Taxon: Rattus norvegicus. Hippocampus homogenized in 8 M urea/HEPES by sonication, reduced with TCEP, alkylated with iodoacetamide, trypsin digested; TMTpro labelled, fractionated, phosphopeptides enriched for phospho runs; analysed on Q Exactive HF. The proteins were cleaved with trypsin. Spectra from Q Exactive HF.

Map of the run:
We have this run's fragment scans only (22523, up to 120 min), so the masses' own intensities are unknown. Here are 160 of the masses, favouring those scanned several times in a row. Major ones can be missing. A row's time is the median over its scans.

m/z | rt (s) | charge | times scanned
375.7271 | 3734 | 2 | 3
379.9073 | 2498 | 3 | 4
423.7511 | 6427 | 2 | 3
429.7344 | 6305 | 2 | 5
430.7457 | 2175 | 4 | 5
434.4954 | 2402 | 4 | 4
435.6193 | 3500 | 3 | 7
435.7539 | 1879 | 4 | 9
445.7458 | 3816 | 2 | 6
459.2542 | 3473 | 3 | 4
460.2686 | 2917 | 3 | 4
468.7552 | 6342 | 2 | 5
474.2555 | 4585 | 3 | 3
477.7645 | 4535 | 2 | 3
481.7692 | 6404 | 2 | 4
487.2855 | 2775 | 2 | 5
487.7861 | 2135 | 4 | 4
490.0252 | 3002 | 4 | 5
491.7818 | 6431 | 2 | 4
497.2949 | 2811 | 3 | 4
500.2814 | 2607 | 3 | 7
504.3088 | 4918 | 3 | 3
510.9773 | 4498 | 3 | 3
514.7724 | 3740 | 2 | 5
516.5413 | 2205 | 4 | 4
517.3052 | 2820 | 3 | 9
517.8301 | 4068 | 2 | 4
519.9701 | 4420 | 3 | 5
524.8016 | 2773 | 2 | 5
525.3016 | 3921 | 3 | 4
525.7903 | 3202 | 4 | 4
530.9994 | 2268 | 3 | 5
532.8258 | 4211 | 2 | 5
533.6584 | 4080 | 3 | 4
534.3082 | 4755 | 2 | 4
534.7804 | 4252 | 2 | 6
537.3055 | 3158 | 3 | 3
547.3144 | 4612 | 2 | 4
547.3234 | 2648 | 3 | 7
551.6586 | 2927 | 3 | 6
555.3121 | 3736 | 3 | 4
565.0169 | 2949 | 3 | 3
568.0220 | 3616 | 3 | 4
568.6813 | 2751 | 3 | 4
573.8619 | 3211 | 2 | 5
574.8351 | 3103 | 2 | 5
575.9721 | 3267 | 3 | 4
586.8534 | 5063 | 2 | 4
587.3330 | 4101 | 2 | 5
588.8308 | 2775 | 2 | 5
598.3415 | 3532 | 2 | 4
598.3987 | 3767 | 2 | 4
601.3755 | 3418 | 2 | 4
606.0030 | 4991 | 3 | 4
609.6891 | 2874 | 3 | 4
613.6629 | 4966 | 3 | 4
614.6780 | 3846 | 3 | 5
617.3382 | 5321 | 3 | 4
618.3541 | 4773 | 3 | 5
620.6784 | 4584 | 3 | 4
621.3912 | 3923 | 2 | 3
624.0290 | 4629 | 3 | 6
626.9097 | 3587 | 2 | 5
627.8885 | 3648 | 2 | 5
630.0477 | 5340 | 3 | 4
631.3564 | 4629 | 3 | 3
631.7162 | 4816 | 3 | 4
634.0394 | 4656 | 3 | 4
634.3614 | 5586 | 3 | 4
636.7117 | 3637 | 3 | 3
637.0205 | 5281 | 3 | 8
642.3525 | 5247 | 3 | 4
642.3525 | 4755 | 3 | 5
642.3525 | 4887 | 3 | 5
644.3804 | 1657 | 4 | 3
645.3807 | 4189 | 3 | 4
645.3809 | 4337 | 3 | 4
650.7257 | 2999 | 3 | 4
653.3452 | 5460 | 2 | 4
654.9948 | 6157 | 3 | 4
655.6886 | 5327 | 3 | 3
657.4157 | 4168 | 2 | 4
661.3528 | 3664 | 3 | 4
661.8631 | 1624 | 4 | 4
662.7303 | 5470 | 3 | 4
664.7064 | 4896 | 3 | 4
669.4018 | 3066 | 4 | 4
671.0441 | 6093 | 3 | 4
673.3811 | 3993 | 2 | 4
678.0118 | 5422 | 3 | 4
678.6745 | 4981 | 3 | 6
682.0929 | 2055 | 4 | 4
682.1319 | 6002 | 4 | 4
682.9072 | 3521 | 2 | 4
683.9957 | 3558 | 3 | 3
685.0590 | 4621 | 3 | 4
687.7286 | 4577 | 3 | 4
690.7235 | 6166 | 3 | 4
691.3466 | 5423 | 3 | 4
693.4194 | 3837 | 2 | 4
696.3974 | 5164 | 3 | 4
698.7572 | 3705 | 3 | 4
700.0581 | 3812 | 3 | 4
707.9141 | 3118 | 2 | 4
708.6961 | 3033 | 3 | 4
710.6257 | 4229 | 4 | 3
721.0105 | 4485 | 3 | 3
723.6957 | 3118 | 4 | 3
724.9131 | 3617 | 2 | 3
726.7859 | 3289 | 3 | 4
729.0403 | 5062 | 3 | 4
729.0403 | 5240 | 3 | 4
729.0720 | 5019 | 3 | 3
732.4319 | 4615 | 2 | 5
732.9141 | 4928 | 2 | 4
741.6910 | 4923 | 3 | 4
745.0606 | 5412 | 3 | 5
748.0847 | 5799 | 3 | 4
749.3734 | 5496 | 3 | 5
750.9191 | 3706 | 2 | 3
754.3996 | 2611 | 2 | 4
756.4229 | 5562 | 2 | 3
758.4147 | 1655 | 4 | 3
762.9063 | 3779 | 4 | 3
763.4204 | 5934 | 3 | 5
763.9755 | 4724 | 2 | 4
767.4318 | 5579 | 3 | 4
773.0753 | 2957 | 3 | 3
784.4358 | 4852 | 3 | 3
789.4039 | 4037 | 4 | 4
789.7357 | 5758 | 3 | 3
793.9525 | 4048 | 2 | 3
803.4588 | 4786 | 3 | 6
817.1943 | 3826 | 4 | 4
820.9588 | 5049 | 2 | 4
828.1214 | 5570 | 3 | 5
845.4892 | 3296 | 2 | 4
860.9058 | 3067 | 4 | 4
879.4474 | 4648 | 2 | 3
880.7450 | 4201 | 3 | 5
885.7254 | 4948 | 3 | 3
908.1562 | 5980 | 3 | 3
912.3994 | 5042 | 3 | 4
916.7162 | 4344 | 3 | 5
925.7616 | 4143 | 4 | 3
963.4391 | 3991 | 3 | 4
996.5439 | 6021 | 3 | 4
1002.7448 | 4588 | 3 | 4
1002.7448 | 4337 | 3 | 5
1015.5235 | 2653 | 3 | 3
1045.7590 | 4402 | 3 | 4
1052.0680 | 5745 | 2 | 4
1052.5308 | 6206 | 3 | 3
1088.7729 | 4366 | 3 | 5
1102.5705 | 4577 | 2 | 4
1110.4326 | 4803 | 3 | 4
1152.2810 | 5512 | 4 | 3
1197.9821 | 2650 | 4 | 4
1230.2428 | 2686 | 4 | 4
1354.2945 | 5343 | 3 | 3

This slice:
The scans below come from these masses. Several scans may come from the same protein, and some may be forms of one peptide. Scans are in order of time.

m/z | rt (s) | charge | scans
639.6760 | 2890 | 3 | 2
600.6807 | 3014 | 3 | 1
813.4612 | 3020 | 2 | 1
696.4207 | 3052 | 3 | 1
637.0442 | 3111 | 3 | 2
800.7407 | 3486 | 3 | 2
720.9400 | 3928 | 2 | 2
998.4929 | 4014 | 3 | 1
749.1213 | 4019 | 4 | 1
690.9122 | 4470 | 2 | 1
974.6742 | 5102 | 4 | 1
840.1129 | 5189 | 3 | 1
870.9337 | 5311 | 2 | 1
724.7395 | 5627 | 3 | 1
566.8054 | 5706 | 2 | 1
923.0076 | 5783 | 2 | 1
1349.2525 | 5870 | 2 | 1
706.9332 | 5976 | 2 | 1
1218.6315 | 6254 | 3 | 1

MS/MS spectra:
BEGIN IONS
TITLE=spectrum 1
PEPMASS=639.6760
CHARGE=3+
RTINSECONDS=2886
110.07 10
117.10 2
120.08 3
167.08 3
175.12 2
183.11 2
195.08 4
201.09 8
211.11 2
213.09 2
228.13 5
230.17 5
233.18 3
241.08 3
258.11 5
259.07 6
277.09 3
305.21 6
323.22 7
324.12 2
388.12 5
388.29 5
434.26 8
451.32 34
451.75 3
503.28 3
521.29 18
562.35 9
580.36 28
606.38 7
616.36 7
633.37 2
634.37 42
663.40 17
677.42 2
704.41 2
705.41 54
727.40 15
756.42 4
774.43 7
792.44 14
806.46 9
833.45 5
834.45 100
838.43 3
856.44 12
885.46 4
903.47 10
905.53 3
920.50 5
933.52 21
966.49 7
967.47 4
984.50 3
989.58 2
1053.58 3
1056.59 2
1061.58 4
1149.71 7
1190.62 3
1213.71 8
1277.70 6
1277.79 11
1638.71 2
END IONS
Best candidate: [TMTpro]-ESIAEVQEM[Oxidation]EK[TMTpro]
Conf.: confident, 99%
Annotated peaks: 201.09 -> int AE, 228.13 -> int VQ, 258.11 -> int QE, 259.07 -> int EM[Oxidation]-H2O, 277.09 -> int EM[Oxidation], 305.21 -> cleaved tag, 434.26 -> b1, 451.32 -> y1, 503.28 -> b2-H2O, 521.29 -> b2, 562.35 -> y2-H2O, 580.36 -> y2, 606.38 -> a3, 616.36 -> b3-H2O, 634.37 -> b3, 663.40 -> y3-CH4SO, 677.42 -> a4, 705.41 -> b4, 727.40 -> y3, 792.44 -> y4-CH4SO, 806.46 -> a5, 834.45 -> b5, 838.43 -> y4-H2O, 856.44 -> y4, 905.53 -> a6, 920.50 -> y5-CH4SO, 933.52 -> b6, 966.49 -> y5-H2O, 967.47 -> y5-NH3, 984.50 -> y5, 1061.58 -> b7, 1190.62 -> b8

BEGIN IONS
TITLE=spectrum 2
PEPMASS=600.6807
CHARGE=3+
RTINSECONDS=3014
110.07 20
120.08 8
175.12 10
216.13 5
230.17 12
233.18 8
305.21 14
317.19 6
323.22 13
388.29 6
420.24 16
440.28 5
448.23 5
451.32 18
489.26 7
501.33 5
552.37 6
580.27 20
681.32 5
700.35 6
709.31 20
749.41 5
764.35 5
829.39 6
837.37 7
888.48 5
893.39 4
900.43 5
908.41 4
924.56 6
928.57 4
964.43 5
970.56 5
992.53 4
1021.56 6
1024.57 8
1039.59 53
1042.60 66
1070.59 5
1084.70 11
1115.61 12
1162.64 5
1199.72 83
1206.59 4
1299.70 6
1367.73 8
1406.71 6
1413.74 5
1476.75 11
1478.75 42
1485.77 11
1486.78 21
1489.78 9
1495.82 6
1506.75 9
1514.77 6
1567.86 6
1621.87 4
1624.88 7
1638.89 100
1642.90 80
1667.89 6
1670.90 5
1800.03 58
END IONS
Best candidate: not identified

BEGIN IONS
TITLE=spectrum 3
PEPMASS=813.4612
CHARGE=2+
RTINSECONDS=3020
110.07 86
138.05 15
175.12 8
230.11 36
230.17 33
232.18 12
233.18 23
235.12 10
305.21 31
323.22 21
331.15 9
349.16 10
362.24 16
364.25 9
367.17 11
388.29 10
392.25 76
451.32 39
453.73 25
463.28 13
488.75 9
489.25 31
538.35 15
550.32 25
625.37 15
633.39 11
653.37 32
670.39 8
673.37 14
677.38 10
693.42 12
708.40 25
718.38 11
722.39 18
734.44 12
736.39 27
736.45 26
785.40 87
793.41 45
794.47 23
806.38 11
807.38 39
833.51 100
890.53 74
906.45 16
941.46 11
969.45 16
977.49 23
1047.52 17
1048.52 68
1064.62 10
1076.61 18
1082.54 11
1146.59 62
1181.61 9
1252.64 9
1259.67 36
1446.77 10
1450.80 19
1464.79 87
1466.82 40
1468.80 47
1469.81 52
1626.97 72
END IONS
Best candidate: [TMTpro]-GTSWGPPTSK[TMTpro]
Conf.: confident, 99%
Annotated peaks: 305.21 -> cleaved tag, 362.24 -> b1, 451.32 -> y1, 463.28 -> b2, 538.35 -> y2, 550.32 -> b3, 708.40 -> a4, 718.38 -> b4-H2O, 736.39 -> b4, 736.45 -> y4, 793.41 -> b5, 833.51 -> y5, 890.53 -> y6, 1076.61 -> y7

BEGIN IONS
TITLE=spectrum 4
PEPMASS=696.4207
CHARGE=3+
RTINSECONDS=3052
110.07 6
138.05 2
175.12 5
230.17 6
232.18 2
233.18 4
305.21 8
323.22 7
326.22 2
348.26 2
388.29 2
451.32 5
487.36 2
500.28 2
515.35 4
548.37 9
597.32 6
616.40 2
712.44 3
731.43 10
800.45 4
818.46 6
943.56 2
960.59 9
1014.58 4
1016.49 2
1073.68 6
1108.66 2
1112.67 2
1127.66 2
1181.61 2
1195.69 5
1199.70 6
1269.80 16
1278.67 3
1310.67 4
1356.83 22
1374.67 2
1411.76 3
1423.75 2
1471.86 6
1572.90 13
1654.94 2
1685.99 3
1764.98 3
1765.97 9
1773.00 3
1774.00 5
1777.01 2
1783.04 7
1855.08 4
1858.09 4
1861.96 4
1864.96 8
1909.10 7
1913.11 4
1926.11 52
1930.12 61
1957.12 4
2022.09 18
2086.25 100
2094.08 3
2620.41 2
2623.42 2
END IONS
Best candidate: [TMTpro]-PITDSPVIGAQRPK[TMTpro]
Conf.: confident, 99%
Annotated peaks: 305.21 -> cleaved tag, 451.32 -> y1, 487.36 -> a2, 515.35 -> b2, 548.37 -> y2, 616.40 -> b3, 731.43 -> b4, 800.45 -> b5-H2O, 818.46 -> b5, 943.56 -> y6-NH3, 960.59 -> y6, 1014.58 -> b7, 1073.68 -> y7, 1127.66 -> b8, 1269.80 -> y9, 1356.83 -> y10, 1471.86 -> y11, 1572.90 -> y12, 1685.99 -> y13

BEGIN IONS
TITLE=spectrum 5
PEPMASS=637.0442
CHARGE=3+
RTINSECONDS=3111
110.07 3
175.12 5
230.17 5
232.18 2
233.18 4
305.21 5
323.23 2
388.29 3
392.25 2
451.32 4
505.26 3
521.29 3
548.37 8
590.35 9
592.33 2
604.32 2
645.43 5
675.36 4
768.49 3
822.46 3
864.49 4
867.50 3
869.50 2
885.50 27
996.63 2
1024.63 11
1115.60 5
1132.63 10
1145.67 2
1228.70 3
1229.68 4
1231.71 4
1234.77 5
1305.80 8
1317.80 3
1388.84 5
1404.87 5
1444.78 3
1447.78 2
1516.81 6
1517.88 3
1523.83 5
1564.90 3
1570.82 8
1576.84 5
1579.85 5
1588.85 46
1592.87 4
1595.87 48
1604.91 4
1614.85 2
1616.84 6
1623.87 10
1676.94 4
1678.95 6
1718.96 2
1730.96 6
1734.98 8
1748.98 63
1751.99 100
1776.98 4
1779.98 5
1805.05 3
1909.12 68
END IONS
Best candidate: [TMTpro]-SEAK[TMTpro]PLAVC[Carbamidomethyl]LGR
Conf.: confident, 99%
Annotated peaks: 175.12 -> y1, 305.21 -> cleaved tag, 392.25 -> b1, 505.26 -> y4, 521.29 -> b2, 592.33 -> b3, 604.32 -> y5, 675.36 -> y6, 885.50 -> y8, 996.63 -> a4, 1024.63 -> b4, 1234.77 -> b6, 1305.80 -> b7, 1317.80 -> y9, 1388.84 -> y10, 1404.87 -> b8, 1517.88 -> y11, 1564.90 -> b9, 1909.12 -> prec

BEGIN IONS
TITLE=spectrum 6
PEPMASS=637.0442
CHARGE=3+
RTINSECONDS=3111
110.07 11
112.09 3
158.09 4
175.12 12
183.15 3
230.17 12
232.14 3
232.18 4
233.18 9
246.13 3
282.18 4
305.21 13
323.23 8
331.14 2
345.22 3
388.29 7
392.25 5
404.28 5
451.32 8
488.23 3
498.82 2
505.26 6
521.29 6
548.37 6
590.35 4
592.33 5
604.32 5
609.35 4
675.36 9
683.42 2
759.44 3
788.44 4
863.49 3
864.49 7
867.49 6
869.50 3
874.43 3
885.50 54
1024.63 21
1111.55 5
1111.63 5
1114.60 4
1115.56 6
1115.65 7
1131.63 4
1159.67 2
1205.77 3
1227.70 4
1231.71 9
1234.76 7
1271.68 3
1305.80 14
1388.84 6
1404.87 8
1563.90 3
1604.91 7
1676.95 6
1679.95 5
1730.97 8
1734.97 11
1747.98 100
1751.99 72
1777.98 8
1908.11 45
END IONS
Same precursor as scan 5 and at about the same time. The peaks in common include that scan's b7, b8, y1, y4, y5, y6, y8 and y10.
Best candidate: [TMTpro]-SEAK[TMTpro]PLAVC[Carbamidomethyl]LGR
Conf.: confident, 99%
Annotated peaks: 112.09 -> immonium R-NH3, 158.09 -> y1-NH3, 175.12 -> y1, 232.14 -> y2, 282.18 -> int PLA, 305.21 -> cleaved tag, 331.14 -> int AVC[Carbamidomethyl], 345.22 -> y3, 392.25 -> b1, 488.23 -> y4-NH3, 505.26 -> y4, 521.29 -> b2, 592.33 -> b3, 604.32 -> y5, 675.36 -> y6, 759.44 -> y11²⁺, 788.44 -> y7, 885.50 -> y8, 1024.63 -> b4, 1234.76 -> b6, 1305.80 -> b7, 1388.84 -> y10, 1404.87 -> b8

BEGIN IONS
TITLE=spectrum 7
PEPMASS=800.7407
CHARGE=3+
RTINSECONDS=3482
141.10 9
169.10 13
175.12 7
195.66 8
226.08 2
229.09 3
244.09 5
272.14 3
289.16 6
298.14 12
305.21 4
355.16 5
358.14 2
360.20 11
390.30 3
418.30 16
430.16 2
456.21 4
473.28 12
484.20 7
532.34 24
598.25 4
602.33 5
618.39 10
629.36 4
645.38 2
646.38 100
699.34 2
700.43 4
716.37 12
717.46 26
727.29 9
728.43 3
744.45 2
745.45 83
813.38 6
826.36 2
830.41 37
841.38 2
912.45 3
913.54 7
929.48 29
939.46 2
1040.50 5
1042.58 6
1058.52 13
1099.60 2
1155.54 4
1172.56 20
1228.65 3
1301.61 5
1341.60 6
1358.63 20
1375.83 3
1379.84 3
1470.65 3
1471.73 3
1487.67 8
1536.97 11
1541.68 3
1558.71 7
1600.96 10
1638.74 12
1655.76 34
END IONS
Best candidate: [TMTpro]-INNVPAEGENEVNNELANR
Conf.: confident, 99%
Annotated peaks: 141.10 -> int PA-CO, 169.10 -> int PA, 175.12 -> y1, 226.08 -> int EN-H2O, 229.09 -> int NN, 244.09 -> int EN, 272.14 -> y2-NH3, 289.16 -> y2, 298.14 -> int PAE, 305.21 -> cleaved tag, 355.16 -> int PAEG, 358.14 -> int NNE, 360.20 -> y3, 390.30 -> a1, 418.30 -> b1, 430.16 -> int EGEN, 473.28 -> y4, 484.20 -> int PAEGE, 532.34 -> b2, 598.25 -> int PAEGEN, 602.33 -> y5, 618.39 -> a3, 629.36 -> b3-NH3, 646.38 -> b3, 699.34 -> y6-NH3, 716.37 -> y6, 717.46 -> a4, 728.43 -> b4-NH3, 745.45 -> b4, 813.38 -> y7-NH3, 830.41 -> y7, 912.45 -> y8-NH3, 913.54 -> b6, 929.48 -> y8, 1040.50 -> y9-H2O, 1042.58 -> b7, 1058.52 -> y9, 1099.60 -> b8, 1155.54 -> y10-NH3, 1172.56 -> y10, 1228.65 -> b9, 1301.61 -> y11, 1341.60 -> y12-NH3, 1358.63 -> y12, 1470.65 -> y13-NH3, 1471.73 -> b11, 1487.67 -> y13, 1541.68 -> y14-NH3, 1558.71 -> y14, 1638.74 -> y15-NH3, 1655.76 -> y15

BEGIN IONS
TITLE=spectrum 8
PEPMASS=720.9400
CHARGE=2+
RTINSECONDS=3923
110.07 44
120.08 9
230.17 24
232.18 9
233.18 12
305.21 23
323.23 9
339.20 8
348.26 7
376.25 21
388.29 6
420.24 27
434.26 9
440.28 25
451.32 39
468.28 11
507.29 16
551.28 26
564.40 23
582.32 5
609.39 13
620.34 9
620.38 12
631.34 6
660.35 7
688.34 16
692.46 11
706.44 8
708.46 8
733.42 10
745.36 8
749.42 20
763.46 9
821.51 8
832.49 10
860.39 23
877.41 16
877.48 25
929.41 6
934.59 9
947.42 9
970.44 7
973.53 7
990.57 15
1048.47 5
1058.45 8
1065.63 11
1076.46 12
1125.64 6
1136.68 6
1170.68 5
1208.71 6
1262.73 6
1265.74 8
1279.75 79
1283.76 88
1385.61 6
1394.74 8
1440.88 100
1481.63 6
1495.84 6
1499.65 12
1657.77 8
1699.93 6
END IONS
Best candidate: [TMTpro]-AMLEQLK[TMTpro]
Conf.: confident, 99%
Annotated peaks: 305.21 -> cleaved tag, 348.26 -> a1, 376.25 -> b1, 451.32 -> y1, 507.29 -> b2, 564.40 -> y2, 620.38 -> b3, 692.46 -> y3, 749.42 -> b4, 821.51 -> y4, 877.48 -> b5, 934.59 -> y5, 973.53 -> b6-NH3, 990.57 -> b6, 1065.63 -> y6, 1440.88 -> prec

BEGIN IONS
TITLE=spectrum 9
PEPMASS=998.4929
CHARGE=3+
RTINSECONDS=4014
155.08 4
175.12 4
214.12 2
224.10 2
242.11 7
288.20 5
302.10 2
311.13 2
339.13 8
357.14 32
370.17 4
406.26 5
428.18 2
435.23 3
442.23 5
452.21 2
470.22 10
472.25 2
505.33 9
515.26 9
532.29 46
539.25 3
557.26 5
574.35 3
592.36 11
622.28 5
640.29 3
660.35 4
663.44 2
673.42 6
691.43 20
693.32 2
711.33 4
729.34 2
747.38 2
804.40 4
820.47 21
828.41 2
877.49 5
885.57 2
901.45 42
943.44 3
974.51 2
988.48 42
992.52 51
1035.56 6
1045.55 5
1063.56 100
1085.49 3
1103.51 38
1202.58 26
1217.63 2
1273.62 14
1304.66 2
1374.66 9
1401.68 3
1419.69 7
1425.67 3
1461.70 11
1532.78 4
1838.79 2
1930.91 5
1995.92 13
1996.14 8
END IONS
Best candidate: [TMTpro]-TVSVEGDAPGSDLSTAVDSPGSQPPYR
Conf.: confident, 99%
Annotated peaks: 155.08 -> int PG, 175.12 -> y1, 224.10 -> int PGS-H2O, 242.11 -> int PGS, 302.10 -> int EGD, 357.14 -> int PGSD, 370.17 -> int PGSQ, 406.26 -> b1, 435.23 -> y3, 442.23 -> y8-H2O²⁺, 470.22 -> int PGSDL, 505.33 -> b2, 515.26 -> y4-NH3, 532.29 -> y4, 557.26 -> int PGSDLS, 574.35 -> b3-H2O, 592.36 -> b3, 660.35 -> y5, 663.44 -> a4, 673.42 -> b4-H2O, 691.43 -> b4, 747.38 -> y6, 804.40 -> y7, 820.47 -> b5, 877.49 -> b6, 901.45 -> y8, 974.51 -> b7-H2O, 988.48 -> y9, 992.52 -> b7, 1035.56 -> a8, 1045.55 -> b8-H2O, 1063.56 -> b8, 1085.49 -> y10-H2O, 1103.51 -> y10, 1202.58 -> y11, 1217.63 -> b10, 1273.62 -> y12, 1304.66 -> b11, 1374.66 -> y13, 1401.68 -> b12-H2O, 1419.69 -> b12, 1461.70 -> y14, 1532.78 -> b13, 1930.91 -> y19

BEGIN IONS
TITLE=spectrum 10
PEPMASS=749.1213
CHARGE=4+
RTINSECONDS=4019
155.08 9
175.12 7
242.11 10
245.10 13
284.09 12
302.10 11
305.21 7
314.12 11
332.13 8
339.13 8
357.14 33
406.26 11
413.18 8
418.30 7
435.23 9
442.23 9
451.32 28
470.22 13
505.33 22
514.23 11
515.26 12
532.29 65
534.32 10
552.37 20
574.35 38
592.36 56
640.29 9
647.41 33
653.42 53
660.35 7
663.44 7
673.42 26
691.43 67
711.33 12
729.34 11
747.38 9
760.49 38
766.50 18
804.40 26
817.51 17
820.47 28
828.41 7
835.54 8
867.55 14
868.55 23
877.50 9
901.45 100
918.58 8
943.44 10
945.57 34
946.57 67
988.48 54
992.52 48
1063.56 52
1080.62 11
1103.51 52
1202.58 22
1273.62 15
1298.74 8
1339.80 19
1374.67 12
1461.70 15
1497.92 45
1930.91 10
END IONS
Same neutral mass as scan 9, in a different charge state and at about the same time. The peaks in common include that scan's y8, y9, y10, y11, y12, y13, y14 and y19.
Best candidate: [TMTpro]-TVSVEGDAPGSDLSTAVDSPGSQPPYR
Conf.: confident, 99%
Annotated peaks: 155.08 -> int PG, 175.12 -> y1, 242.11 -> int PGS, 284.09 -> int EGD-H2O, 302.10 -> int EGD, 305.21 -> cleaved tag, 357.14 -> int PGSD, 406.26 -> b1, 435.23 -> y3, 442.23 -> y8-H2O²⁺, 470.22 -> int PGSDL, 505.33 -> b2, 515.26 -> y4-NH3, 532.29 -> y4, 574.35 -> b3-H2O, 592.36 -> b3, 660.35 -> y5, 663.44 -> a4, 673.42 -> b4-H2O, 691.43 -> b4, 747.38 -> y6, 804.40 -> y7, 820.47 -> b5, 877.50 -> b6, 901.45 -> y8, 988.48 -> y9, 992.52 -> b7, 1063.56 -> b8, 1103.51 -> y10, 1202.58 -> y11, 1273.62 -> y12, 1374.67 -> y13, 1461.70 -> y14, 1930.91 -> y19
Further peaks fit a co-eluting peptide: [TMTpro]-QTIIGQPM[Oxidation]SVTITTK[TMTpro], 3+, precursor 748.10. Ions: 451.32 -> y1, 534.32 -> b2, 552.37 -> y2, 647.41 -> b3, 653.42 -> y3, 760.49 -> b4, 766.50 -> y4, 817.51 -> b5, 867.55 -> y5, 945.57 -> b6

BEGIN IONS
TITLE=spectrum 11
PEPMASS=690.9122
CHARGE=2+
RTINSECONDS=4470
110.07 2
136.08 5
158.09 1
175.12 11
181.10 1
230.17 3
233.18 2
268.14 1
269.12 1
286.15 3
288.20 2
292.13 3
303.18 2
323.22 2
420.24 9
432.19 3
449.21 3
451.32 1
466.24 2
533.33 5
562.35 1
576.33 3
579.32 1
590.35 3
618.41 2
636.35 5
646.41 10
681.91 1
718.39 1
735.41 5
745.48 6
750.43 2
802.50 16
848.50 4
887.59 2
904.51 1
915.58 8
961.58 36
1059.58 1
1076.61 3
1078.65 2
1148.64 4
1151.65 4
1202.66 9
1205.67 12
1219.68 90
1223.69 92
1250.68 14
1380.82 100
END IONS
Best candidate: [TMTpro]-DLLVGIYQR
Conf.: confident, 99%
Annotated peaks: 136.08 -> immonium Y, 158.09 -> y1-NH3, 175.12 -> y1, 286.15 -> y2-NH3, 303.18 -> y2, 420.24 -> b1, 449.21 -> y3-NH3, 466.24 -> y3, 533.33 -> b2, 579.32 -> y4, 618.41 -> a3, 636.35 -> y5, 646.41 -> b3, 681.91 -> prec-H2O²⁺, 718.39 -> y6-NH3, 735.41 -> y6, 745.48 -> b4, 802.50 -> b5, 848.50 -> y7, 887.59 -> a6, 915.58 -> b6, 961.58 -> y8, 1078.65 -> b7, 1380.82 -> prec

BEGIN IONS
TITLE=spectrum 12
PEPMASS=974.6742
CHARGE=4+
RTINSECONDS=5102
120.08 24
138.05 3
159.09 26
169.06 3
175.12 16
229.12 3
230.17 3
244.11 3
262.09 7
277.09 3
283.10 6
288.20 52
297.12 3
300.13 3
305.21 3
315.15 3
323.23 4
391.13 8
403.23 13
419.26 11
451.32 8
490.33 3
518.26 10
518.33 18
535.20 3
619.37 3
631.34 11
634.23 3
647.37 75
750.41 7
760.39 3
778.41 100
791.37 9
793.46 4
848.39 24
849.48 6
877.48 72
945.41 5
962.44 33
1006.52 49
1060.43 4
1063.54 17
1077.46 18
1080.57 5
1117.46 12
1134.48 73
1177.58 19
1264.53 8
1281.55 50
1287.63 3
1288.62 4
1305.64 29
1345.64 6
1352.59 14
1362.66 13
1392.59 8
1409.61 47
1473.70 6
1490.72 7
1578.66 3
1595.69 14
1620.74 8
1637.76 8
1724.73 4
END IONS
Best candidate: [TMTpro]-NVEMVEGNQGQM[Oxidation]C[Carbamidomethyl]INM[Oxidation]EWGAFGDNGC[Carbamidomethyl]LDDIR
Conf.: confident, 99%
Annotated peaks: 120.08 -> immonium F, 159.09 -> immonium W, 175.12 -> y1, 229.12 -> int VE, 244.11 -> int WG, 262.09 -> int NM[Oxidation], 277.09 -> int M[Oxidation]E, 288.20 -> y2, 300.13 -> int GNQ, 305.21 -> cleaved tag, 315.15 -> int WGA, 391.13 -> int NM[Oxidation]E, 403.23 -> y3, 419.26 -> b1, 490.33 -> a2, 518.26 -> y4, 518.33 -> b2, 535.20 -> int M[Oxidation]C[Carbamidomethyl]IN, 619.37 -> a3, 631.34 -> y5, 647.37 -> b3, 750.41 -> a4, 760.39 -> b4-H2O, 778.41 -> b4, 791.37 -> y6, 848.39 -> y7, 849.48 -> a5, 877.48 -> b5, 945.41 -> y8-NH3, 962.44 -> y8, 1006.52 -> b6, 1060.43 -> y9-NH3, 1063.54 -> b7, 1077.46 -> y9, 1117.46 -> y10-NH3, 1134.48 -> y10, 1177.58 -> b8, 1264.53 -> y11-NH3, 1281.55 -> y11, 1287.63 -> b9-H2O, 1288.62 -> b9-NH3, 1305.64 -> b9, 1345.64 -> b10-NH3, 1352.59 -> y12, 1362.66 -> b10, 1392.59 -> y13-NH3, 1409.61 -> y13, 1473.70 -> b11-NH3, 1490.72 -> b11, 1578.66 -> y14-NH3, 1595.69 -> y14, 1620.74 -> b12-NH3, 1637.76 -> b12, 1724.73 -> y15

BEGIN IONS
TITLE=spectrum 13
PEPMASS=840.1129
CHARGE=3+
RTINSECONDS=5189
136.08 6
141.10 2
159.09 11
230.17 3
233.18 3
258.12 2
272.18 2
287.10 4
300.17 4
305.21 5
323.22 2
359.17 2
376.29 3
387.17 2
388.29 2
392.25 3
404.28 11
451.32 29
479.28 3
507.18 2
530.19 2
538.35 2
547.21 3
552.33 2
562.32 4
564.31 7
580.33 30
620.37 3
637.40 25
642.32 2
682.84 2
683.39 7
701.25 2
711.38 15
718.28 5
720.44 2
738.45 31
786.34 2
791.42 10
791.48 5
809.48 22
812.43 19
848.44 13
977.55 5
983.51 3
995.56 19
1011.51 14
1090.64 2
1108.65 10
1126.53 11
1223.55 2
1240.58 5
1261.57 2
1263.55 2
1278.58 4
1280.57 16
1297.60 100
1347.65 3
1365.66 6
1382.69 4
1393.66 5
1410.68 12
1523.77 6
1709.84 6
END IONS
Best candidate: [TMTpro]-SSTPNGYDNGIIWATWK[TMTpro]
Conf.: confident, 99%
Annotated peaks: 136.08 -> immonium Y, 159.09 -> immonium W, 258.12 -> int WA, 272.18 -> int IW-CO, 287.10 -> int DNG, 300.17 -> int IW, 305.21 -> cleaved tag, 359.17 -> int WAT, 392.25 -> b1, 451.32 -> y1, 479.28 -> b2, 547.21 -> int PNGYD, 552.33 -> a3, 562.32 -> b3-H2O, 580.33 -> b3, 620.37 -> y2-NH3, 637.40 -> y2, 720.44 -> y3-H2O, 738.45 -> y3, 791.42 -> b5, 791.48 -> y4-H2O, 809.48 -> y4, 848.44 -> b6, 977.55 -> y5-H2O, 983.51 -> a7, 995.56 -> y5, 1011.51 -> b7, 1090.64 -> y6-H2O, 1108.65 -> y6, 1126.53 -> b8, 1223.55 -> b9-NH3, 1240.58 -> b9, 1280.57 -> b10-NH3, 1297.60 -> b10, 1382.69 -> a11, 1393.66 -> b11-NH3, 1410.68 -> b11, 1523.77 -> b12, 1709.84 -> b13

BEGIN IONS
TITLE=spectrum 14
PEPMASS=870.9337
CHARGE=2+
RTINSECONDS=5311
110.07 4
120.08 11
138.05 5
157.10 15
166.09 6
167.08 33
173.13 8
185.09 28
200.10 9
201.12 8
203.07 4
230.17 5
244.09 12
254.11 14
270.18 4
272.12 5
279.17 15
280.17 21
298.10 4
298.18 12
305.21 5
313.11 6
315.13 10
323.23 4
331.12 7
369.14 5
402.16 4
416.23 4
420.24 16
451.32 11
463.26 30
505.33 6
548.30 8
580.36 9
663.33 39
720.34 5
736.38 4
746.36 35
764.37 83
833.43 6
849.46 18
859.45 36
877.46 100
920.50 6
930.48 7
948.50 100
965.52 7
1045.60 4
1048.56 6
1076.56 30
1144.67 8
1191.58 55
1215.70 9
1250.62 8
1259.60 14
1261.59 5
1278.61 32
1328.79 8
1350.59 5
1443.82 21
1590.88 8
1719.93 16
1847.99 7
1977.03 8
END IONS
Best candidate: [TMTpro]-DQDTLAQDSPSLF
Conf.: confident, 99%
Annotated peaks: 120.08 -> immonium F, 157.10 -> int SP-CO, 166.09 -> y1, 167.08 -> int SP-H2O, 173.13 -> int SL-CO, 185.09 -> int SP, 200.10 -> int AQ, 201.12 -> int SL, 203.07 -> int DS, 244.09 -> int QD, 254.11 -> int SPS-H2O, 272.12 -> int SPS, 279.17 -> y2, 280.17 -> int PSL-H2O, 298.18 -> int PSL, 305.21 -> cleaved tag, 313.11 -> int QDS-H2O, 315.13 -> int AQD, 331.12 -> int QDS, 402.16 -> int AQDS, 420.24 -> b1, 463.26 -> y4, 548.30 -> b2, 663.33 -> b3, 736.38 -> a4, 746.36 -> b4-H2O, 764.37 -> b4, 849.46 -> a5, 859.45 -> b5-H2O, 877.46 -> b5, 920.50 -> a6, 930.48 -> b6-H2O, 948.50 -> b6, 1048.56 -> a7, 1076.56 -> b7, 1191.58 -> b8, 1250.62 -> a9, 1261.59 -> b9-NH3, 1278.61 -> b9

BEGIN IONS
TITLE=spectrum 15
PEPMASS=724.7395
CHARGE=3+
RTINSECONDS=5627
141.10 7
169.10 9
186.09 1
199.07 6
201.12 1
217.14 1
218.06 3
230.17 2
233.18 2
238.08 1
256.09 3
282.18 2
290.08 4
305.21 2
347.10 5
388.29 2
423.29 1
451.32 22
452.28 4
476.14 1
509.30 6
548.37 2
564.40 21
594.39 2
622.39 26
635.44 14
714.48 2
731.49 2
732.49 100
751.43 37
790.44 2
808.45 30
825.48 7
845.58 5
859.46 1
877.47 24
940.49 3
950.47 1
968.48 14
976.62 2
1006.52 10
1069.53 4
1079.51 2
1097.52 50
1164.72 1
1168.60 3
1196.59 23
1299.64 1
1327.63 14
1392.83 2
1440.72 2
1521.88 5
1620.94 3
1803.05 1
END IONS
Best candidate: [TMTpro]-FGLEGC[Carbamidomethyl]EVMIPALK[TMTpro]
Conf.: confident, 99%
Annotated peaks: 141.10 -> int PA-CO, 169.10 -> int PA, 218.06 -> int GC[Carbamidomethyl], 282.18 -> int IPA, 290.08 -> int C[Carbamidomethyl]E, 305.21 -> cleaved tag, 347.10 -> int EGC[Carbamidomethyl], 423.29 -> y5²⁺, 451.32 -> y1, 452.28 -> b1, 476.14 -> int EGC[Carbamidomethyl]E, 509.30 -> b2, 564.40 -> y2, 594.39 -> a3, 622.39 -> b3, 635.44 -> y3, 714.48 -> y4-H2O, 732.49 -> y4, 751.43 -> b4, 790.44 -> b5-H2O, 808.45 -> b5, 845.58 -> y5, 940.49 -> a6, 950.47 -> b6-H2O, 968.48 -> b6, 976.62 -> y6, 1069.53 -> a7, 1079.51 -> b7-H2O, 1097.52 -> b7, 1168.60 -> a8, 1196.59 -> b8, 1299.64 -> a9, 1327.63 -> b9, 1440.72 -> b10

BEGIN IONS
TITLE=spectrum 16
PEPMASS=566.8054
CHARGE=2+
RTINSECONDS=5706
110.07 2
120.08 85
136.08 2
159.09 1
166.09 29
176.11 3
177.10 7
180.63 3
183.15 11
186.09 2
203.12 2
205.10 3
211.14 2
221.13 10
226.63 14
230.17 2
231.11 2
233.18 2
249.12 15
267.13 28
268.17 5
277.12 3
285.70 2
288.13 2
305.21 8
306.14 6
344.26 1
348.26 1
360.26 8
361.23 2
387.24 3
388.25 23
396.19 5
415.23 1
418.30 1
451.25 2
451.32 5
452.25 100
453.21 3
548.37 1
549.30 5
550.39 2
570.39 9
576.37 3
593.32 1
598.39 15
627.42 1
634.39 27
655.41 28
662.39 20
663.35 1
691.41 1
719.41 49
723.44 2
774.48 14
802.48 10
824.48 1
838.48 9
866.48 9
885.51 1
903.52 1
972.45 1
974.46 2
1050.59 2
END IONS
Best candidate: [TMTpro]-M[Oxidation]PLGFTF
Conf.: confident, 99%
Annotated peaks: 120.08 -> immonium F, 166.09 -> y1, 177.10 -> int GF-CO, 183.15 -> int PL-CO, 205.10 -> int GF, 211.14 -> int PL, 249.12 -> y2-H2O, 267.13 -> y2, 268.17 -> int PLG, 288.13 -> int GFT-H2O, 305.21 -> cleaved tag, 306.14 -> int GFT, 396.19 -> y3-H2O, 415.23 -> int PLGF, 452.25 -> b1, 453.21 -> y4-H2O, 549.30 -> b2, 598.39 -> b3-CH4SO, 634.39 -> a3, 655.41 -> b4-CH4SO, 662.39 -> b3, 663.35 -> y6-H2O, 691.41 -> a4, 719.41 -> b4, 802.48 -> b5-CH4SO, 838.48 -> a5, 866.48 -> b5, 903.52 -> b6-CH4SO

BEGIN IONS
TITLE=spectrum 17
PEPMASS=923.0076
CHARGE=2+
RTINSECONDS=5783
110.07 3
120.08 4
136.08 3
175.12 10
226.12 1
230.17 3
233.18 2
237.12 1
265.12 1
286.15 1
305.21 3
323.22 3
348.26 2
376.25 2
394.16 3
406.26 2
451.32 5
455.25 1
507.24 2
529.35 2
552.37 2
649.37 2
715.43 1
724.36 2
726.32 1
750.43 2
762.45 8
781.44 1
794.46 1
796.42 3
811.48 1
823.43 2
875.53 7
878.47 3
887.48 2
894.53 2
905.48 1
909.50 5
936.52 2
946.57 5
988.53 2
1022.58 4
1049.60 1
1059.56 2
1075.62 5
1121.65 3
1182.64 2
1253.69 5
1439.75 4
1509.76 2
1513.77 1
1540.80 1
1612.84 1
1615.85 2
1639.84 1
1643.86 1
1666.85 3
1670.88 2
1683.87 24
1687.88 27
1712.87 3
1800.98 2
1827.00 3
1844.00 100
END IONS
Best candidate: [TMTpro]-TGEGFLLVFSVTDR
Conf.: confident, 99%
Annotated peaks: 120.08 -> immonium F, 175.12 -> y1, 305.21 -> cleaved tag, 406.26 -> b1, 724.36 -> y6, 796.42 -> b5, 823.43 -> y7, 909.50 -> b6, 936.52 -> y8, 1022.58 -> b7, 1049.60 -> y9, 1121.65 -> b8, 1253.69 -> y11, 1439.75 -> y13

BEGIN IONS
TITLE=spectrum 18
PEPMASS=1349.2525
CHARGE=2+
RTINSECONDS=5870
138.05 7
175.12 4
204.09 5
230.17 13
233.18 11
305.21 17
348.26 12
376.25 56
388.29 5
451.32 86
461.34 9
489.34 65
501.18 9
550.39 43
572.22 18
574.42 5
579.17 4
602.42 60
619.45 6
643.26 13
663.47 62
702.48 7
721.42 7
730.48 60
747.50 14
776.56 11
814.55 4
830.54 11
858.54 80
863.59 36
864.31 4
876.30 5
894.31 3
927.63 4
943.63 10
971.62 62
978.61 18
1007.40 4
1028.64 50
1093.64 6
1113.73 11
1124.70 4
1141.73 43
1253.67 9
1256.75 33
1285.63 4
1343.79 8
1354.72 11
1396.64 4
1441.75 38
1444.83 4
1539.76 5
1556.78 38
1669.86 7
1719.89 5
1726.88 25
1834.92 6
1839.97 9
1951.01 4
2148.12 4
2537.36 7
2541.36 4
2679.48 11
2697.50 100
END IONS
Best candidate: [TMTpro]-AILQQLGLN[Deamidated]STC[Carbamidomethyl]DDSILVK[TMTpro]
Conf.: confident, 99%
Annotated peaks: 305.21 -> cleaved tag, 348.26 -> a1, 376.25 -> b1, 451.32 -> y1, 461.34 -> a2, 489.34 -> b2, 550.39 -> y2, 574.42 -> a3, 602.42 -> b3, 663.47 -> y3, 702.48 -> a4, 730.48 -> b4, 776.56 -> y4, 830.54 -> a5, 858.54 -> b5, 863.59 -> y5, 943.63 -> a6, 971.62 -> b6, 978.61 -> y6, 1028.64 -> b7, 1093.64 -> y7, 1113.73 -> a8, 1124.70 -> b8-NH3, 1141.73 -> b8, 1253.67 -> y8, 1256.75 -> b9, 1343.79 -> b10, 1354.72 -> y9, 1441.75 -> y10, 1444.83 -> b11, 1539.76 -> y11-NH3, 1556.78 -> y11, 1669.86 -> y12, 1719.89 -> b13, 1726.88 -> y13, 1834.92 -> b14, 1839.97 -> y14, 1951.01 -> y15-NH3, 2148.12 -> b17, 2697.50 -> prec

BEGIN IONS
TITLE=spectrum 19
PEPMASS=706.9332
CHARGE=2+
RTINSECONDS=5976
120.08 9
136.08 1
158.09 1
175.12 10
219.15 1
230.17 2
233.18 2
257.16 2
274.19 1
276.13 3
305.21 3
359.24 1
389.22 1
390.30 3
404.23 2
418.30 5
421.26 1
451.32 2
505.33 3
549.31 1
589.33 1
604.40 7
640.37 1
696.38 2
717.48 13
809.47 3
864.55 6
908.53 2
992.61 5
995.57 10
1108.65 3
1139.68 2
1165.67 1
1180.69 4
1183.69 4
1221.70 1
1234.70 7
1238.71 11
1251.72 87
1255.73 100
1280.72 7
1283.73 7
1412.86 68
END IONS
Best candidate: [TMTpro]-LSVLFQFVR
Conf.: confident, 99%
Annotated peaks: 120.08 -> immonium F, 158.09 -> y1-NH3, 175.12 -> y1, 257.16 -> y2-NH3, 274.19 -> y2, 305.21 -> cleaved tag, 389.22 -> int LFQ, 390.30 -> a1, 404.23 -> y3-NH3, 418.30 -> b1, 421.26 -> y3, 505.33 -> b2, 549.31 -> y4, 604.40 -> b3, 696.38 -> y5, 717.48 -> b4, 809.47 -> y6, 864.55 -> b5, 908.53 -> y7, 992.61 -> b6, 995.57 -> y8, 1139.68 -> b7, 1412.86 -> prec

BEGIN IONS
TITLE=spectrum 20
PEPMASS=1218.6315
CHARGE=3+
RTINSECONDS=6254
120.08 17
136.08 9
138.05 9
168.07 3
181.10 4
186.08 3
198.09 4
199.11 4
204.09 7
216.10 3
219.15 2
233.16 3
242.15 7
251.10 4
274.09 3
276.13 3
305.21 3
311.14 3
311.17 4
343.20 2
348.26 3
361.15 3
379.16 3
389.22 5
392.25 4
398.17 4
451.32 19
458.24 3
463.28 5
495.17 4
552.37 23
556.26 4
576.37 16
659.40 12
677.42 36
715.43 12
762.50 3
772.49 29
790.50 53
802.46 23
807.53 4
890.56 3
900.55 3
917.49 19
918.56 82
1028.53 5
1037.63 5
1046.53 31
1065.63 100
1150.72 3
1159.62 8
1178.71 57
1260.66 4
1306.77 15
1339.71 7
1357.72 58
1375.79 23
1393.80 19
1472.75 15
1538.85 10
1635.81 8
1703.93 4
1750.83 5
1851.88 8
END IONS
Best candidate: [TMTpro]-SALTIQFIQSYFVTDYDPTIEDSYTK[TMTpro]
Conf.: confident, 99%
Annotated peaks: 120.08 -> immonium F, 136.08 -> immonium Y, 181.10 -> int PT-H2O, 198.09 -> int QS-H2O, 199.11 -> int PT, 216.10 -> int QS, 242.15 -> int IQ, 251.10 -> int SY, 276.13 -> int QF, 305.21 -> cleaved tag, 311.14 -> int YF, 343.20 -> int TIQ, 361.15 -> int QSY-H2O, 379.16 -> int QSY, 389.22 -> int IQF, 392.25 -> b1, 398.17 -> int SYF, 451.32 -> y1, 463.28 -> b2, 495.17 -> int TDYD, 552.37 -> y2, 556.26 -> int PTIED, 576.37 -> b3, 659.40 -> b4-H2O, 677.42 -> b4, 715.43 -> y3, 762.50 -> a5, 772.49 -> b5-H2O, 790.50 -> b5, 802.46 -> y4, 890.56 -> a6, 900.55 -> b6-H2O, 917.49 -> y5, 918.56 -> b6, 1028.53 -> y6-H2O, 1037.63 -> a7, 1046.53 -> y6, 1065.63 -> b7, 1150.72 -> a8, 1159.62 -> y7, 1178.71 -> b8, 1260.66 -> y8, 1306.77 -> b9, 1339.71 -> y9-H2O, 1357.72 -> y9, 1375.79 -> b10-H2O, 1393.80 -> b10, 1472.75 -> y10, 1538.85 -> b11-H2O, 1635.81 -> y11, 1703.93 -> b12, 1750.83 -> y12, 1851.88 -> y13

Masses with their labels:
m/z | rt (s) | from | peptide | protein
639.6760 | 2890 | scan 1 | [TMTpro]-ESIAEVQEM[Oxidation]EK[TMTpro] | Iqsec2
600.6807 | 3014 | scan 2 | no label | -
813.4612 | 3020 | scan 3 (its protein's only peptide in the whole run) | [TMTpro]-GTSWGPPTSK[TMTpro] | Tnxb (rests on one peptide)
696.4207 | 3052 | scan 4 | [TMTpro]-PITDSPVIGAQRPK[TMTpro] | Mat2b
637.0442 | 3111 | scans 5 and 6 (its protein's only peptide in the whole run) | [TMTpro]-SEAK[TMTpro]PLAVC[Carbamidomethyl]LGR | Yrdc (rests on one peptide)
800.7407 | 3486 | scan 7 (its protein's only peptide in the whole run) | [TMTpro]-INNVPAEGENEVNNELANR | Cyrib (rests on one peptide)
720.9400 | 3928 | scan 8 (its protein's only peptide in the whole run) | [TMTpro]-AMLEQLK[TMTpro] | Scn8a (rests on one peptide)
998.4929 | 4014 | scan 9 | [TMTpro]-TVSVEGDAPGSDLSTAVDSPGSQPPYR | Iqsec2
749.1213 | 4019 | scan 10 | [TMTpro]-TVSVEGDAPGSDLSTAVDSPGSQPPYR | Iqsec2
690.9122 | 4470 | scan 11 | [TMTpro]-DLLVGIYQR | Iqsec2
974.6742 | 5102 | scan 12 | [TMTpro]-NVEMVEGNQGQM[Oxidation]C[Carbamidomethyl]INM[Oxidation]EWGAFGDNGC[Carbamidomethyl]LDDIR | Hk1
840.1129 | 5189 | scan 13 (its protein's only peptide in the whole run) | [TMTpro]-SSTPNGYDNGIIWATWK[TMTpro] | Fgg (rests on one peptide)
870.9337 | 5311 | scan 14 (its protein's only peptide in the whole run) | [TMTpro]-DQDTLAQDSPSLF | Hs1bp3 (rests on one peptide)
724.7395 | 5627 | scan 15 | [TMTpro]-FGLEGC[Carbamidomethyl]EVMIPALK[TMTpro] | Ogdhl
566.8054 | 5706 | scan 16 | [TMTpro]-M[Oxidation]PLGFTF | Hk1
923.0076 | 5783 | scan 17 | [TMTpro]-TGEGFLLVFSVTDR | Rras2
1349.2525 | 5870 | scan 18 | [TMTpro]-AILQQLGLN[Deamidated]STC[Carbamidomethyl]DDSILVK[TMTpro] | Hk1
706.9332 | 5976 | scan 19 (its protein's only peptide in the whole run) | [TMTpro]-LSVLFQFVR | Ubxn6 (rests on one peptide)
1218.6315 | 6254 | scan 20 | [TMTpro]-SALTIQFIQSYFVTDYDPTIEDSYTK[TMTpro] | Rras2

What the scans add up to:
- Scans 1, 9, 10 and 11: 3 peptides of IQ motif and Sec7 domain ArfGEF 2 (Iqsec2, A0A8I6GKX8). These scans cover residues 244-270, 927-935 and 1078-1088 of its 1488 residues.
- Scans 12, 16 and 18: 3 peptides of Hexokinase-1 (Hk1, P05708). These scans cover residues 596-602, 692-722 and 802-820 of its 918 residues.
- Scans 17 and 20: 2 peptides of RCG40097 (Rras2, F7ESH4). These scans cover residues 28-53 and 85-98 of its 204 residues.